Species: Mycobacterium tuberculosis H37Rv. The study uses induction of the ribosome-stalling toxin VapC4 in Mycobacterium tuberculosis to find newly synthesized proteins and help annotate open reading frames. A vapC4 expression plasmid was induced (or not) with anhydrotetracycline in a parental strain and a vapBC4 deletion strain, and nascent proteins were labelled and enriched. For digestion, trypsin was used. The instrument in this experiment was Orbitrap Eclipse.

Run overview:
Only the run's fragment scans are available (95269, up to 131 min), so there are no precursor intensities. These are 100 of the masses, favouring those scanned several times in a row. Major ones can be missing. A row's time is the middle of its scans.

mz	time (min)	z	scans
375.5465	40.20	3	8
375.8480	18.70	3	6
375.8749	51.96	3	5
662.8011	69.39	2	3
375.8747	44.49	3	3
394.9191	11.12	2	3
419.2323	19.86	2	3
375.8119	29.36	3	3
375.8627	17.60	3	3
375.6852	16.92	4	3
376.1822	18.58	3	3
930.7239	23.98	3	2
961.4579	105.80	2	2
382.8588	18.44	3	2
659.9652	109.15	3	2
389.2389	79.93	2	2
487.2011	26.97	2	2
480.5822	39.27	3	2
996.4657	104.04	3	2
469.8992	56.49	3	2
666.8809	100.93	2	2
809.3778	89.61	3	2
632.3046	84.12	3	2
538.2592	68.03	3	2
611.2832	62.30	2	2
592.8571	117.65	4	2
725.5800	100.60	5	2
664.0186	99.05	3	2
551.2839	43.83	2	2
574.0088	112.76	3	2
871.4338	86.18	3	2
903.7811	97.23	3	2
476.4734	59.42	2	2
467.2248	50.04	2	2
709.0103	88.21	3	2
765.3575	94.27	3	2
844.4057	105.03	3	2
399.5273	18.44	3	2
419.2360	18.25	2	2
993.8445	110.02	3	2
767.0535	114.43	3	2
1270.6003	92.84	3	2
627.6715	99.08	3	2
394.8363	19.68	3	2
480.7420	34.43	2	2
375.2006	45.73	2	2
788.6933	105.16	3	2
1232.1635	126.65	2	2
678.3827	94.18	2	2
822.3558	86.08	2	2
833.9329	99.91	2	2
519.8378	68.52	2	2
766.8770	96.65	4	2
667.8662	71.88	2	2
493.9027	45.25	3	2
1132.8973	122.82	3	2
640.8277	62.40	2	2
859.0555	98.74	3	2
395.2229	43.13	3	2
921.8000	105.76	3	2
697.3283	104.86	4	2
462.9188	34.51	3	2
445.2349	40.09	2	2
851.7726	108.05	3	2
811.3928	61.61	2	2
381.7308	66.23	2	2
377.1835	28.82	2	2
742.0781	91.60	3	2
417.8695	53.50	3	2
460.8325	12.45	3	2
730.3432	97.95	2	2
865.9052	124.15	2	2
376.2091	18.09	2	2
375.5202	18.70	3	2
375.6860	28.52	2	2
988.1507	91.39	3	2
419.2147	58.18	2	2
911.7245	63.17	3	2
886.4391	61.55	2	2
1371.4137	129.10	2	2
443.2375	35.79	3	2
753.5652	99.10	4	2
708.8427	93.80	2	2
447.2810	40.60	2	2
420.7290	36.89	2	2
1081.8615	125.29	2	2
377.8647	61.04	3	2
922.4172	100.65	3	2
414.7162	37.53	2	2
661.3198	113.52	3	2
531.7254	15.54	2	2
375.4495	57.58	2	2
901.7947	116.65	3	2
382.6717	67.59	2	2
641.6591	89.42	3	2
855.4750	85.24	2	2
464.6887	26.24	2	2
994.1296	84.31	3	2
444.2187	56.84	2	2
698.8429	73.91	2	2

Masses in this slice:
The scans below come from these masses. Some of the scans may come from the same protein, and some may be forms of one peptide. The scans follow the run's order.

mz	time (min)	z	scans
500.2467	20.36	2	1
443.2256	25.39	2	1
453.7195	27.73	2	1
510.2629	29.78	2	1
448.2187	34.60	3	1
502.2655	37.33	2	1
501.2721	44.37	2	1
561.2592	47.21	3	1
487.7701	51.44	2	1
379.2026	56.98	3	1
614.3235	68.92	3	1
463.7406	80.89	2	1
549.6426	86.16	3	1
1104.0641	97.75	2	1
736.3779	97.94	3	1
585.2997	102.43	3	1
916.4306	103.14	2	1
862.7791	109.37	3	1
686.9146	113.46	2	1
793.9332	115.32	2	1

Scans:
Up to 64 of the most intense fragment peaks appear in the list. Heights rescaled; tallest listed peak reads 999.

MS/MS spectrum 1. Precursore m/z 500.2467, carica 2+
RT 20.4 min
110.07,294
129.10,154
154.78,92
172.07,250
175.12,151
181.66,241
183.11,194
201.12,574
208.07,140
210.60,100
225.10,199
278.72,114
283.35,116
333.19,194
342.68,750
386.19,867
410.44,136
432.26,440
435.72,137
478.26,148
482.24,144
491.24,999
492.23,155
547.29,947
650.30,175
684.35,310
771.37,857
Shortlist: {"EVSHDVTGR": "99%"}
Fragment annotation: precursor-H2O 2+ at 491.24, y5 at 547.29, y7 2+ at 386.19, y7 at 771.37, y6 2+ at 342.68, a2 at 201.12, y4 at 432.26, y6 at 684.35, imm H at 110.07, int SH at 225.10, y3 at 333.19, y1 at 175.12, y8 2+ at 435.72

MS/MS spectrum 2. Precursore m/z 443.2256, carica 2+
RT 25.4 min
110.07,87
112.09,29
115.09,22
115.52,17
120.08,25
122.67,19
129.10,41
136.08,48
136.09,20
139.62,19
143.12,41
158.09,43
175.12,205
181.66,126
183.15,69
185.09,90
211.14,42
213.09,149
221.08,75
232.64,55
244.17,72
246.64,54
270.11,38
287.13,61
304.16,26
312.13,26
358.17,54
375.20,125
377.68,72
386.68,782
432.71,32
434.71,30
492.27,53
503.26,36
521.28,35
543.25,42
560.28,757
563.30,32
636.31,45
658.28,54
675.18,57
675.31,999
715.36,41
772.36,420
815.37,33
Shortlist: {"LPDGQAER": "99%"}
Fragment annotation: y6 at 675.31, y7 2+ at 386.68, y5 at 560.28, y7 at 772.36, y1 at 175.12, int PD at 213.09, y3 at 375.20, int PD-CO at 185.09, y7-H2O 2+ at 377.68, a2 at 183.15, y2-NH3 at 287.13, y3-NH3 at 358.17, y6-NH3 at 658.28, y1-NH3 at 158.09, y5-NH3 at 543.25, b2 at 211.14, int PDG at 270.11, y4 at 503.26, precursor-NH3 2+ at 434.71, imm R-NH3 at 112.09, y2 at 304.16

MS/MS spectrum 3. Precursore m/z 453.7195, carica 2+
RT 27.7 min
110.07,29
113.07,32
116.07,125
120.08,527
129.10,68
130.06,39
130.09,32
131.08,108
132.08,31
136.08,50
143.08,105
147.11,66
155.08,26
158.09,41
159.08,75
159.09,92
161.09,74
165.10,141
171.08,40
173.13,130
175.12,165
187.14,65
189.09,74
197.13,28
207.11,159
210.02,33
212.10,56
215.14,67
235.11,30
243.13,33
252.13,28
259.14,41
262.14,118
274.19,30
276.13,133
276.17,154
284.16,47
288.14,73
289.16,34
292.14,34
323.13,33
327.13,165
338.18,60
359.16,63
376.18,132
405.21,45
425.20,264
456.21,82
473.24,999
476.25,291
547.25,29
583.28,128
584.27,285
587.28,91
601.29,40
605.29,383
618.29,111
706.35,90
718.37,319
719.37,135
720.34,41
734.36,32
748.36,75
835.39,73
Shortlist: {"ASFQPNDK": "99%"}
Fragment annotation: y4 at 473.24, imm F at 120.08, y5-NH3 at 584.27, int PND at 327.13, int SF-CO at 207.11, int FQ at 276.13, y3 at 376.18, y5-H2O at 583.28, y2 at 262.14, a2 at 131.08, y4-NH3 at 456.21, b2 at 159.08, y6 at 748.36, y7 at 835.39, b3-H2O at 288.14, y1-H2O at 129.10, y1 at 147.11, y3-NH3 at 359.16, int PN at 212.10, y5 at 601.29, y5-H2O 2+ at 292.14, y1-NH3 at 130.09, int SF at 235.11

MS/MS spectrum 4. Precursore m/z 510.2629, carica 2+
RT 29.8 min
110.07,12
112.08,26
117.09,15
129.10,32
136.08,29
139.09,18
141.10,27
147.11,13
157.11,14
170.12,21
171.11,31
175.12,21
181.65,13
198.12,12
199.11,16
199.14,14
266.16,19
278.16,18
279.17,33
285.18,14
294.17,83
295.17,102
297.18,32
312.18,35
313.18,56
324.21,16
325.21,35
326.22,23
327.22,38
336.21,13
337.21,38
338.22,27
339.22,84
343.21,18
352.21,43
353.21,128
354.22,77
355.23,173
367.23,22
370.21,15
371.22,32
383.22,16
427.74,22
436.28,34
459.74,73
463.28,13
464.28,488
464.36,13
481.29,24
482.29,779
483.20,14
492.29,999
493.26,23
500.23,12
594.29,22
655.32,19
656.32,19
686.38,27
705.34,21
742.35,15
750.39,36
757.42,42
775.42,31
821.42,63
Shortlist: {"TPAGVM[Oxidation]VSNK": "90%"}
Fragment annotation: y9 2+ at 459.74, y8 at 821.42, y8-CH4SO at 757.42, y7 at 750.39, y1-H2O at 129.10, a2 at 171.11, y7-CH4SO at 686.38, y5 at 594.29, y9-CH4SO 2+ at 427.74, b2 at 199.11, y1 at 147.11

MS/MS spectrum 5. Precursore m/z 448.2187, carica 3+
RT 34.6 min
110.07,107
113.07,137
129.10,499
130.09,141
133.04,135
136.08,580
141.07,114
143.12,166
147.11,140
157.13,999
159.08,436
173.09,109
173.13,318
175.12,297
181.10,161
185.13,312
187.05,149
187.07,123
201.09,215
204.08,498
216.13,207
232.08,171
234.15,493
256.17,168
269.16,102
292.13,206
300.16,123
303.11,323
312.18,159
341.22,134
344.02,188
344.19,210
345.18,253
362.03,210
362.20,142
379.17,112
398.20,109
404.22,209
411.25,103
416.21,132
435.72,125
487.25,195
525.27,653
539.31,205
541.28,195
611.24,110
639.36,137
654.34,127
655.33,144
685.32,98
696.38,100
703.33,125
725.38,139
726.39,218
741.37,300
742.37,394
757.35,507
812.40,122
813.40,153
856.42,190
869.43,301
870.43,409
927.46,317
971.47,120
Shortlist: {"C[Carbamidomethyl]AAIAVSEHGAEK": "99%"}
Fragment annotation: y7 at 757.35, y1-H2O at 129.10, a2 at 204.08, b3 at 303.11, y9 at 927.46, y4 at 404.22, y5 at 541.28, y8 at 856.42, b2 at 232.08, int AAI at 256.17, y1-NH3 at 130.09, y1 at 147.11, a1 at 133.04, imm H at 110.07
Looks chimeric with: SKAEAESLYQSK (3+), giving b2 at 216.13, y2 at 234.15, y3 at 362.20, b4 at 416.21, b5 at 487.25, y4 at 525.27, b7 at 703.33, y6 at 725.38

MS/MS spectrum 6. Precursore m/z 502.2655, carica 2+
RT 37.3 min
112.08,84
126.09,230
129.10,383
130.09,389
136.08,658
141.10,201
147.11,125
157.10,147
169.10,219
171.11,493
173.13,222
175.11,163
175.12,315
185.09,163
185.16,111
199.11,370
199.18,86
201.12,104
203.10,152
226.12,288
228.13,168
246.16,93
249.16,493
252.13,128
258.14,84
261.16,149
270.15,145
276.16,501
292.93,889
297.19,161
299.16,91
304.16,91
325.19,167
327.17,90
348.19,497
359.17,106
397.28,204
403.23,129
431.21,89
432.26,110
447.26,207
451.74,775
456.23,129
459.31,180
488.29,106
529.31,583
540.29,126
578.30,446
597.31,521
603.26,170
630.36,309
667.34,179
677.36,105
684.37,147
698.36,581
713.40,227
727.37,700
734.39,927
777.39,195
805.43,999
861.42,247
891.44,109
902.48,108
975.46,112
Compared with scan 4, this peptide measures about 15.99 Da lighter. Shared peaks include that scan's b2 and y1. Shifted by that mass, divided by the ion's charge: scan 4's y5 to 578.30, y7 to 734.39, y8 to 805.43, y9 2+ to 451.74.
Shortlist: {"TPAGVMVSNK": "99%"}
Fragment annotation: y8 at 805.43, y7 at 734.39, y9 2+ at 451.74, y3 at 348.19, a2 at 171.11, y5 at 578.30, y1-NH3 at 130.09, y1-H2O at 129.10, b2 at 199.11, int PAG at 226.12, y4 at 447.26, int AGV at 228.13, int PAGV at 325.19, y2 at 261.16, b3 at 270.15, int PAGVM at 456.23, b3-H2O at 252.13, y1 at 147.11, y9 at 902.48, int AGVM at 359.17, y6 at 677.36, b4 at 327.17
Looks chimeric with: TTVDDNYTGHVER (3+), giving y1 at 175.12, b2 at 203.10, y2 at 304.16, y3 at 403.23, y4 at 540.29, y5 at 597.31, y6 at 698.36, y7 at 861.42, y8 at 975.46

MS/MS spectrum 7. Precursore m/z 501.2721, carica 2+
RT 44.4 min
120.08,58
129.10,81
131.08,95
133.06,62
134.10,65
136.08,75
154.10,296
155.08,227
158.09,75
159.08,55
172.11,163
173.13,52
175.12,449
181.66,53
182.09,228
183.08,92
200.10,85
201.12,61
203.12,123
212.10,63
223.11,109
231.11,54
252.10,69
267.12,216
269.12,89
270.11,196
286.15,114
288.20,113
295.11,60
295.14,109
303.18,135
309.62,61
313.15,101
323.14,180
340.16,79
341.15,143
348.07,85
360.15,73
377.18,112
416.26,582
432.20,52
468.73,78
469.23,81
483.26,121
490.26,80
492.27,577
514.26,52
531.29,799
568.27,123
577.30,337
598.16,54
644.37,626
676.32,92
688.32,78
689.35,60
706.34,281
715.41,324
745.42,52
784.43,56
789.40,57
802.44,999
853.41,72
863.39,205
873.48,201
Shortlist: {"QASALDIQR": "99%"}
Fragment annotation: y7 at 802.44, y4 at 531.29, y5 at 644.37, y3 at 416.26, precursor-H2O 2+ at 492.27, y1 at 175.12, y6 at 715.41, b2-H2O at 182.09, y8 at 873.48, b3-NH3 at 270.11, a2 at 172.11, b4-NH3 at 341.15, y2 at 303.18, b6-H2O at 568.27, y2-NH3 at 286.15, int AS-CO at 131.08, b2-NH3 at 183.08, b3-H2O at 269.12, b2 at 200.10, b4-H2O at 340.16, y1-NH3 at 158.09, y7-H2O at 784.43, int AS at 159.08, y4-NH3 at 514.26
Looks chimeric with: M[Oxidation]FESLSDR (2+), giving b2 at 295.11, y3 at 377.18, y4 at 490.26, y5 at 577.30, y6 at 706.34, y7 at 853.41

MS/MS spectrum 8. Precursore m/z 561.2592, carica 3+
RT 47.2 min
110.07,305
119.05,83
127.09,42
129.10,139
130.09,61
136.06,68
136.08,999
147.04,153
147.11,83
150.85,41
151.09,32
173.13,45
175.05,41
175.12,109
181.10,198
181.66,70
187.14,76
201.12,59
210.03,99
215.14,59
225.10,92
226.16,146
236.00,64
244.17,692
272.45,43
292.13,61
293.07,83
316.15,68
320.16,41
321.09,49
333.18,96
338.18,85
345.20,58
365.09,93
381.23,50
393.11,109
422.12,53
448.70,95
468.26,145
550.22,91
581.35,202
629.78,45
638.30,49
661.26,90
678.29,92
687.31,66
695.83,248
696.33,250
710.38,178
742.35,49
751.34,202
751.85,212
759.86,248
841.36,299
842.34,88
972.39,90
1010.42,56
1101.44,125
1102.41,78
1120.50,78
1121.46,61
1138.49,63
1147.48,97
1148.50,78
Shortlist: {"YQDRYDMELSHPK": "98%"}
Fragment annotation: imm Y at 136.08, y2 at 244.17, imm H at 110.07, b6 at 841.36, y11 2+ isotope at 696.33, y11 2+ at 695.83, y12 2+ at 759.86, y12-NH3 2+ isotope at 751.85, y12-NH3 2+ at 751.34, y5 at 581.35, y6 at 710.38, y2-H2O at 226.16, y4 at 468.26, y1-H2O at 129.10, b8 at 1101.44, int SH at 225.10, int DRYD at 550.22, b7 at 972.39, int LSH at 338.18, y1 at 147.11, y11-NH3 2+ at 687.31, y1-NH3 at 130.09, b2 at 292.13, int LS at 201.12, y3 at 381.23, int LS-CO at 173.13

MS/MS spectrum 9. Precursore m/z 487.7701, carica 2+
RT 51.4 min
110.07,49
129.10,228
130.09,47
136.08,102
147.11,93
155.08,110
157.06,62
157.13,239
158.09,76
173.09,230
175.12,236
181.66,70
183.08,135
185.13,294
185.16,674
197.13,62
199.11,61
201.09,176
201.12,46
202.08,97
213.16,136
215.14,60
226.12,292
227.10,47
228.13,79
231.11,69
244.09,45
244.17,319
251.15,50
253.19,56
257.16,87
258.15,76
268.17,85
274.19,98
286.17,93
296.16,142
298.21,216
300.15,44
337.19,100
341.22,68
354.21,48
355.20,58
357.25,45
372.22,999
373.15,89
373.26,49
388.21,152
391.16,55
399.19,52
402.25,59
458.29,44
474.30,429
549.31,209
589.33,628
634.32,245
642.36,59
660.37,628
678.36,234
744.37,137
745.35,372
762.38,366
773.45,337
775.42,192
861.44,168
Shortlist: {"IVQFDPQK": "99%"}
Fragment annotation: y3 at 372.22, a2 at 185.16, y6-NH3 at 745.35, y6 at 762.38, y5 at 634.32, y1-H2O at 129.10, y7 at 861.44, y6-H2O at 744.37, b2 at 213.16, y1 at 147.11, y2-H2O at 257.16, y2-NH3 at 258.15, b3 at 341.22, y3-NH3 at 355.20, int QFD at 391.16, y3-H2O at 354.21, y1-NH3 at 130.09
Looks chimeric with: EALADTVVR (2+), giving y1 at 175.12, b2 at 201.09, y2 at 274.19, y4 at 474.30, y5 at 589.33, y6 at 660.37, y7 at 773.45

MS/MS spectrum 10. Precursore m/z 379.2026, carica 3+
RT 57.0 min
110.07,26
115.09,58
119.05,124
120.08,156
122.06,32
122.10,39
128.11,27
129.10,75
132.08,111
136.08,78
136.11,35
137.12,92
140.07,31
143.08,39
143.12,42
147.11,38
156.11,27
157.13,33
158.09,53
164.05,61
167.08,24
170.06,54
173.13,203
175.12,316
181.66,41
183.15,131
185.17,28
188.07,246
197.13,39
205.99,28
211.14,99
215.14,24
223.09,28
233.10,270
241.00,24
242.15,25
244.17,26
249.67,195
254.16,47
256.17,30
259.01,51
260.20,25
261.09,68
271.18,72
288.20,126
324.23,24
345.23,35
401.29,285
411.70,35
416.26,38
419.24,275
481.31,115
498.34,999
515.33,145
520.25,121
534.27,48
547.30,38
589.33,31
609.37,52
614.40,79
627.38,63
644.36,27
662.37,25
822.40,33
Shortlist: {"TVLC[Carbamidomethyl]KDPFR": "98%"}
Fragment annotation: y1 at 175.12, y3 at 419.24, a2 at 173.13, imm F at 120.08, y1-NH3 at 158.09, y4 at 534.27, y6 2+ at 411.70, y6 at 822.40, y5-H2O at 644.36, y5 at 662.37
Looks chimeric with: AAVNLLR (2+), giving b2 at 143.08, b3 at 242.15, y2 at 288.20, y3 at 401.29, y4 at 515.33, y5 at 614.40

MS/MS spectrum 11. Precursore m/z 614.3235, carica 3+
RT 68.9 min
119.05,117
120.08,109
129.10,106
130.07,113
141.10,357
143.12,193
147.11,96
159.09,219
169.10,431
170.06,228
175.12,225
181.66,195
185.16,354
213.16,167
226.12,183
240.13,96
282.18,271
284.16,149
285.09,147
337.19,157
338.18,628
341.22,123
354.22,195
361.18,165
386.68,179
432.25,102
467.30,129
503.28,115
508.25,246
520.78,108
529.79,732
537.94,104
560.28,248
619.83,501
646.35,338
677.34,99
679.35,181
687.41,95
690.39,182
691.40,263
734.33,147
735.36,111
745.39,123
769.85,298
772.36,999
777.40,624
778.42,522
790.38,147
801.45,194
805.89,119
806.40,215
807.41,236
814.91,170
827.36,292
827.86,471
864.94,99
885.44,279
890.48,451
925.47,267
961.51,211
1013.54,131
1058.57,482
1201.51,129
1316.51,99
Relative to scan 9, the neutral mass is about 866.42 Da heavier. Shared peaks include that scan's b2 and b3. Shifted by that mass: scan 9's y1 to 1013.54 (y9 here).
Shortlist: {"IVQFDPQKLPDGQAER": "99%"}
Fragment annotation: y7 at 772.36, y11 2+ at 619.83, a2 at 185.16, y8 at 885.44, y5 at 560.28, y1 at 175.12, y14-NH3 2+ at 806.40, int PQK at 354.22, y7 2+ at 386.68, y14 2+ at 814.91, b2 at 213.16, y9 at 1013.54, int PQKL at 467.30, b3 at 341.22, y14-H2O 2+ at 805.89, imm F at 120.08, y12 2+ at 677.34

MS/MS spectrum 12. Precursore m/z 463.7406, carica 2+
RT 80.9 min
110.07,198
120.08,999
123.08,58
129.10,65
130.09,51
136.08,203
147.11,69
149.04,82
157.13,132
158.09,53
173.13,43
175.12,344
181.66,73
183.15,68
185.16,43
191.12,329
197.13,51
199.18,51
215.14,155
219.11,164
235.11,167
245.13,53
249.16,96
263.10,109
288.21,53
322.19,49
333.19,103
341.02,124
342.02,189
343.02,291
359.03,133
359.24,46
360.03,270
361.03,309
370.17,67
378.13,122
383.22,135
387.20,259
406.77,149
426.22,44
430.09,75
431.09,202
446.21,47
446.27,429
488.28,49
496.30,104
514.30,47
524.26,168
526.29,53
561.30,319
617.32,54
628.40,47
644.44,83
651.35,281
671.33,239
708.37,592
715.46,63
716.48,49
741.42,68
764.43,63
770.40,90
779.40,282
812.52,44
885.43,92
Shortlist: {"FAFDLASR": "99%"}
Fragment annotation: imm F at 120.08, y6 at 708.37, y4 at 446.27, y1 at 175.12, a2 at 191.12, y5 at 561.30, y7 at 779.40, b2 at 219.11, y3 at 333.19, y1-NH3 at 158.09, y2-NH3 at 245.13

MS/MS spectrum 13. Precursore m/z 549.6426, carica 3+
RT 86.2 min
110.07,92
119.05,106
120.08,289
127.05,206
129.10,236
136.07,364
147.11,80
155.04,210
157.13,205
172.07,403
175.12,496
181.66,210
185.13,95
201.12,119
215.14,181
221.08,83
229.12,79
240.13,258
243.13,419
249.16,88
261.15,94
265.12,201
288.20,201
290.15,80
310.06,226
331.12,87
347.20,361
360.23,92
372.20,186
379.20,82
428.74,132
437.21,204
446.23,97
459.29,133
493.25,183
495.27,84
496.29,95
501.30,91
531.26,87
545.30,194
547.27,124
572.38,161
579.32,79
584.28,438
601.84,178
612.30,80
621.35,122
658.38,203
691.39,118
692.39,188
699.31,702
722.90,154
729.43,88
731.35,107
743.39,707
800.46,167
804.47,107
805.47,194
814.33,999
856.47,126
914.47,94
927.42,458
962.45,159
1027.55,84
Shortlist: {"KGGPGVTYSDLLVVNK": "90%"}
Fragment annotation: imm Y at 136.07, b6-NH3 2+ at 240.13, y1-H2O at 129.10, y5 at 572.38, b10 at 962.45, y14-NH3 2+ at 722.90, y4 at 459.29, b6 at 496.29, y2 at 261.15, y3 at 360.23, b5-H2O at 379.20, y1 at 147.11, b7-H2O at 579.32

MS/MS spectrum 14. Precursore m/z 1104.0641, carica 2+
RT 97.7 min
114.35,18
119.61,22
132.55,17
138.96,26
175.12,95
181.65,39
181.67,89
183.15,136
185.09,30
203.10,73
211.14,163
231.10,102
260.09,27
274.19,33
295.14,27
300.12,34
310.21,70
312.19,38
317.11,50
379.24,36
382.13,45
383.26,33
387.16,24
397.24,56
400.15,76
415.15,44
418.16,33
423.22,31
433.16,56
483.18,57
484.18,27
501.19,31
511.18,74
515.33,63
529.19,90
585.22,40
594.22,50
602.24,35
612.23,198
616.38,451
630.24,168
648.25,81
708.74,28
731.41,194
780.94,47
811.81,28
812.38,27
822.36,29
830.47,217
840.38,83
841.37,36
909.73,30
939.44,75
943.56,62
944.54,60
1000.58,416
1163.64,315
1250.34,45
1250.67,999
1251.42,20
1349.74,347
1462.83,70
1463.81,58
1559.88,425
Shortlist: {"TESDGGTPLVSYGIVDTQLVR": "99%"}
Fragment annotation: y11 at 1250.67, y5 at 616.38, y14 at 1559.88, y9 at 1000.58, y12 at 1349.74, y10 at 1163.64, y7 at 830.47, y6 at 731.41, b7-H2O at 630.24, int PL at 211.14, int PL-CO at 183.15, b2 at 231.10, y1 at 175.12, b6-H2O at 529.19, b9-H2O at 840.38, b7 at 648.25, b10-H2O at 939.44, a2 at 203.10, int PLV at 310.21, y13 at 1462.83, y4 at 515.33, y8 at 943.56, int PLVS at 397.24, b4 at 433.16, int SDGG at 317.11, b4-H2O at 415.15, int TPL at 312.19, b3-H2O at 300.12, y2 at 274.19, int SDG at 260.09

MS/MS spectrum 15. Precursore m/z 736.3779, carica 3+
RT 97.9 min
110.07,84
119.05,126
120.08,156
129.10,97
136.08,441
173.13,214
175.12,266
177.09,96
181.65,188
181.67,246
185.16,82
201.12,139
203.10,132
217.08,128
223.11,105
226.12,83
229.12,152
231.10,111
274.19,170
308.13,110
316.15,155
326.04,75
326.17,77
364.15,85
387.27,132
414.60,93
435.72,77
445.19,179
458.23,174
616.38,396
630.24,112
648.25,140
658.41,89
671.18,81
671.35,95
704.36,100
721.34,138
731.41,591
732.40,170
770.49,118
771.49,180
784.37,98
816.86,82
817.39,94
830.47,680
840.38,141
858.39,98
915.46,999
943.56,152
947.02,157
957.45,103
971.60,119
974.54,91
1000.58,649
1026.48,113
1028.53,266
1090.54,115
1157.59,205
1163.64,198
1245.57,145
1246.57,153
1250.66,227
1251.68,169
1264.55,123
Same neutral mass as scan 14, in a different charge state and at about the same time. Shared peaks include scan 14's y2, y5, y6, y7, y8, y9, y10 and y11.
Shortlist: {"TESDGGTPLVSYGIVDTQLVR": "99%"}
Fragment annotation: y7 at 830.47, y9 at 1000.58, y6 at 731.41, imm Y at 136.08, y5 at 616.38, y1 at 175.12, y11 at 1250.66, y10 at 1163.64, y2 at 274.19, int VDT at 316.15, b13-H2O at 1246.57, y8 at 943.56, b9-H2O at 840.38, b7 at 648.25, a2 at 203.10, y3 at 387.27, int ES at 217.08, b13 at 1264.55, b11-H2O at 1026.48, b7-H2O at 630.24, b2 at 231.10, int SYG at 308.13, b10 at 957.45, b9 at 858.39

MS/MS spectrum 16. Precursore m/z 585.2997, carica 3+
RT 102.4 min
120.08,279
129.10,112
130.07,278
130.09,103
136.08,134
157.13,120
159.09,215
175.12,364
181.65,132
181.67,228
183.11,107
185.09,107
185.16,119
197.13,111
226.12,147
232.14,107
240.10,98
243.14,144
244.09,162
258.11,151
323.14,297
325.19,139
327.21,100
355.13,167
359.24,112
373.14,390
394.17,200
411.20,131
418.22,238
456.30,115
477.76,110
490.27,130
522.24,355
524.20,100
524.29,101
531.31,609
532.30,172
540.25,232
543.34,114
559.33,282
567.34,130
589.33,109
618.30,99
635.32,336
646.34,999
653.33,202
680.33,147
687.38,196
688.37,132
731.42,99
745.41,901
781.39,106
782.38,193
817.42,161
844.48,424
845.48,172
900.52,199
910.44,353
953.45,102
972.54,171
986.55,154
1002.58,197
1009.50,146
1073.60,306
Shortlist: {"EPNAQIEQVVDLWGR": "99%"}
Fragment annotation: y5 at 646.34, y6 at 745.41, y4 at 531.31, y7 at 844.48, y1 at 175.12, b5-H2O at 522.24, b8 at 910.44, b6-H2O at 635.32, b3-H2O at 323.14, y3 at 418.22, b5 at 540.25, imm W at 159.09, b6 at 653.33, b4-H2O at 394.17, b7 at 782.38, y8 at 972.54, int EQ at 258.11, b9 at 1009.50, int IE at 243.14, int PNAQ at 411.20, y8-H2O 2+ at 477.76, y2 at 232.14, int PNAQI at 524.29, int QVV at 327.21

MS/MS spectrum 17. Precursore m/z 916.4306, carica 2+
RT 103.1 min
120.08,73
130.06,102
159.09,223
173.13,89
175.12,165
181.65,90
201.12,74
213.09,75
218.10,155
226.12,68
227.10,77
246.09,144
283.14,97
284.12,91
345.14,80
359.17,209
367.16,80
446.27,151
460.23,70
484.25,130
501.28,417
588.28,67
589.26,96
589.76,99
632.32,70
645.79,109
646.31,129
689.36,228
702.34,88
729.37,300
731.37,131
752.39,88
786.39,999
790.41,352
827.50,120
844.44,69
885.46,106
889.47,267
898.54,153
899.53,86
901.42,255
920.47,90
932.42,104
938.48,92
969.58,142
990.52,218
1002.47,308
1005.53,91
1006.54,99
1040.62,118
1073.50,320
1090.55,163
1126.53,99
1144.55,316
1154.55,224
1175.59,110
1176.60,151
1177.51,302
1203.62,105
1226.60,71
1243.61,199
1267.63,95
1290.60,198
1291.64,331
Shortlist: {"TGDSGFLSEGELFIM[Oxidation]GR": "90%"}
Fragment annotation: y10 at 1154.55, y1 at 175.12, y10-CH4SO at 1090.55, y11 at 1267.63, y8 at 938.48, y8-H2O at 920.47, imm F at 120.08
Looks chimeric with: NMITGAAQM[Oxidation]DGAILVVAATDGPMPQTR (3+), giving b2 at 246.09, b3 at 359.17, b4 at 460.23, y4 at 501.28, b6 at 588.28, y5 at 632.32, y6 at 729.37, y7 at 786.39, y8 at 901.42, y9 at 1002.47, y10 at 1073.50, y11 at 1144.55, y12 at 1243.61

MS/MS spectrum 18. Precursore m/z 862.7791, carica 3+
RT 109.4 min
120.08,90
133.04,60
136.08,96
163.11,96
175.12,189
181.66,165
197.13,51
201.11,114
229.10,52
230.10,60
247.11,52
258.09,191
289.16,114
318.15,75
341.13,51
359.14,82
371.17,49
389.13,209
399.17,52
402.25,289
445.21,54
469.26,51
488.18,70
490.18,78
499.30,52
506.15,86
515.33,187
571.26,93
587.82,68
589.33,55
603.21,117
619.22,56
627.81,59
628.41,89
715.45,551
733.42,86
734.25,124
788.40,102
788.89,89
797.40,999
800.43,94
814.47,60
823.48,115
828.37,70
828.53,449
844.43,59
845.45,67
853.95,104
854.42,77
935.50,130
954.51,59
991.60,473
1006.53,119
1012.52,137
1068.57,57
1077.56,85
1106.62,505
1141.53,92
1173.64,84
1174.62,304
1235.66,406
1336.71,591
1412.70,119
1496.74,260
Shortlist: {"DGRPTVLQSLTEDPAASDVVAW[Trp->Kynurenin]VR": "35%", "none of these": "65%"}
Fragment annotation: y11 at 1174.62, y1 at 175.12, y8 at 935.50, b13 at 1412.70, y9 at 1006.53, y10 at 1077.56, y11 2+ at 587.82, b9 at 954.51

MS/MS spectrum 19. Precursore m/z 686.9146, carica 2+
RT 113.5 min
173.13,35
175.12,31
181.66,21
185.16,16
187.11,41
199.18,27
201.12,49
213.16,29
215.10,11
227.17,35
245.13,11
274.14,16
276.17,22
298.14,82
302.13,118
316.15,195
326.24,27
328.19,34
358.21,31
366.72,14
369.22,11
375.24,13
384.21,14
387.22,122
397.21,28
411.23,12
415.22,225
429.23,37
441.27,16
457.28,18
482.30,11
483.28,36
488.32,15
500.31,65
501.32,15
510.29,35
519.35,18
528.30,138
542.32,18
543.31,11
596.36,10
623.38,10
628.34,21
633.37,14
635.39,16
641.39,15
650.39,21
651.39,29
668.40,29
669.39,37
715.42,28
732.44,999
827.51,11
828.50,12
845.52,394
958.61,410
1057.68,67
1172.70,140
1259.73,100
Shortlist: {"ISDVLLPFLVTR": "99%"}
Fragment annotation: y6 at 732.44, y8 at 958.61, y7 at 845.52, b4 at 415.22, b3 at 316.15, y10 at 1172.70, b5 at 528.30, a4 at 387.22, int SDV at 302.13, y11 at 1259.73, b3-H2O at 298.14, y9 at 1057.68, a5 at 500.31, b2 at 201.12, int DV-CO at 187.11, a2 at 173.13, int LL at 227.17, b5-H2O at 510.29, int DVL at 328.19, y3-NH3 at 358.21, y1 at 175.12, int VL at 213.16, b4-H2O at 397.21, y6-NH3 at 715.42, int VLL at 326.24, int LL-CO at 199.18, y2 at 276.17, int PFLV at 457.28, int VL-CO at 185.16, y5 at 635.39, int DVLL at 441.27, b6 at 641.39, y4 at 488.32, y6 2+ at 366.72, y3 at 375.24, y7-NH3 at 828.50, int PF at 245.13, int DV at 215.10, y7-H2O at 827.51, b6-H2O at 623.38

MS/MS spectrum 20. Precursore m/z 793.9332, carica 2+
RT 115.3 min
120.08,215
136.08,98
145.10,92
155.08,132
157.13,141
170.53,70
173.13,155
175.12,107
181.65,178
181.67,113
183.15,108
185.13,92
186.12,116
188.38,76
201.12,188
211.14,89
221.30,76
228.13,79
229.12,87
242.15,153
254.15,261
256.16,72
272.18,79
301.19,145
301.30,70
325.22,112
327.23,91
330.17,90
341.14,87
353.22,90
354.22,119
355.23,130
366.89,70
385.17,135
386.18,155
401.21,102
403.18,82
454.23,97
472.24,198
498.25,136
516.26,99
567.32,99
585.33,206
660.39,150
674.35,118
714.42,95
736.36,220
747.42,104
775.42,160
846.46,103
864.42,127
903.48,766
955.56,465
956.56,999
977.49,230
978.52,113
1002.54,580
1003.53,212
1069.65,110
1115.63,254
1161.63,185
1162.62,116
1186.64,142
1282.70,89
Shortlist: {"TDLAALVGADLAVMAR": "99%"}
Fragment annotation: y9 at 903.48, y10 at 1002.54, y11 at 1115.63, b6 at 585.33, b5 at 472.24, y7 at 775.42, y6 at 660.39, y1 at 175.12, y8 at 846.46, b4 at 401.21, b6-H2O at 567.32, b5-H2O at 454.23, b3 at 330.17, int VGA at 228.13

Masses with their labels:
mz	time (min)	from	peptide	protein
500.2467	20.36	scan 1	EVSHDVTGR	pafA
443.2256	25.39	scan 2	LPDGQAER	fadD25
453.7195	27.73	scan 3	ASFQPNDK	fadD25
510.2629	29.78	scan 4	TPAGVM[Oxidation]VSNK	fadD25
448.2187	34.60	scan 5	C[Carbamidomethyl]AAIAVSEHGAEK	fadD25
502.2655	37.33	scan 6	TPAGVMVSNK	fadD25
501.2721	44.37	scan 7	QASALDIQR	pafA
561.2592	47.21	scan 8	YQDRYDMELSHPK	pafA
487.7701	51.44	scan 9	IVQFDPQK	fadD25
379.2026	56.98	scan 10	TVLC[Carbamidomethyl]KDPFR	pafA
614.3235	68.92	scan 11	IVQFDPQKLPDGQAER	fadD25
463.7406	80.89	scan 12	FAFDLASR	fadD25
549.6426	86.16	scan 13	KGGPGVTYSDLLVVNK	ureG
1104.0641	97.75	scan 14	TESDGGTPLVSYGIVDTQLVR	fadD25
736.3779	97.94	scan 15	TESDGGTPLVSYGIVDTQLVR	fadD25
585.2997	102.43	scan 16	EPNAQIEQVVDLWGR	pafA
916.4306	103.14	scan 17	TGDSGFLSEGELFIM[Oxidation]GR	fadD25
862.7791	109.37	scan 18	DGRPTVLQSLTEDPAASDVVAW[Trp->Kynurenin]VR (only a guess)	ureG, if the peptide is right
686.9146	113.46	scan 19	ISDVLLPFLVTR	pafA
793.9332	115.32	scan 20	TDLAALVGADLAVMAR	ureG

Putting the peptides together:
- Scans 1, 7, 8, 10, 16 and 19: 6 peptides of Pup--protein ligase (pafA, P9WNU7). These scans cover residues 137-148, 254-262, 272-280, 294-308, 337-349 and 431-439 of its 452 residues.
- Scans 2, 3, 4, 5, 6, 9, 11, 12, 14, 15 and 17: 9 peptides of Putative fatty-acid--CoA ligase fadD25 (fadD25, P9WQ45). These scans cover residues 16-23, 181-190, 275-282, 353-389, 448-464 and 493-505 of its 583 residues.
- Scans 13 and 20: 2 peptides of Urease accessory protein UreG (ureG, P9WFE3). These scans cover residues 155-186 of its 224 residues. Scan 18 may belong here too.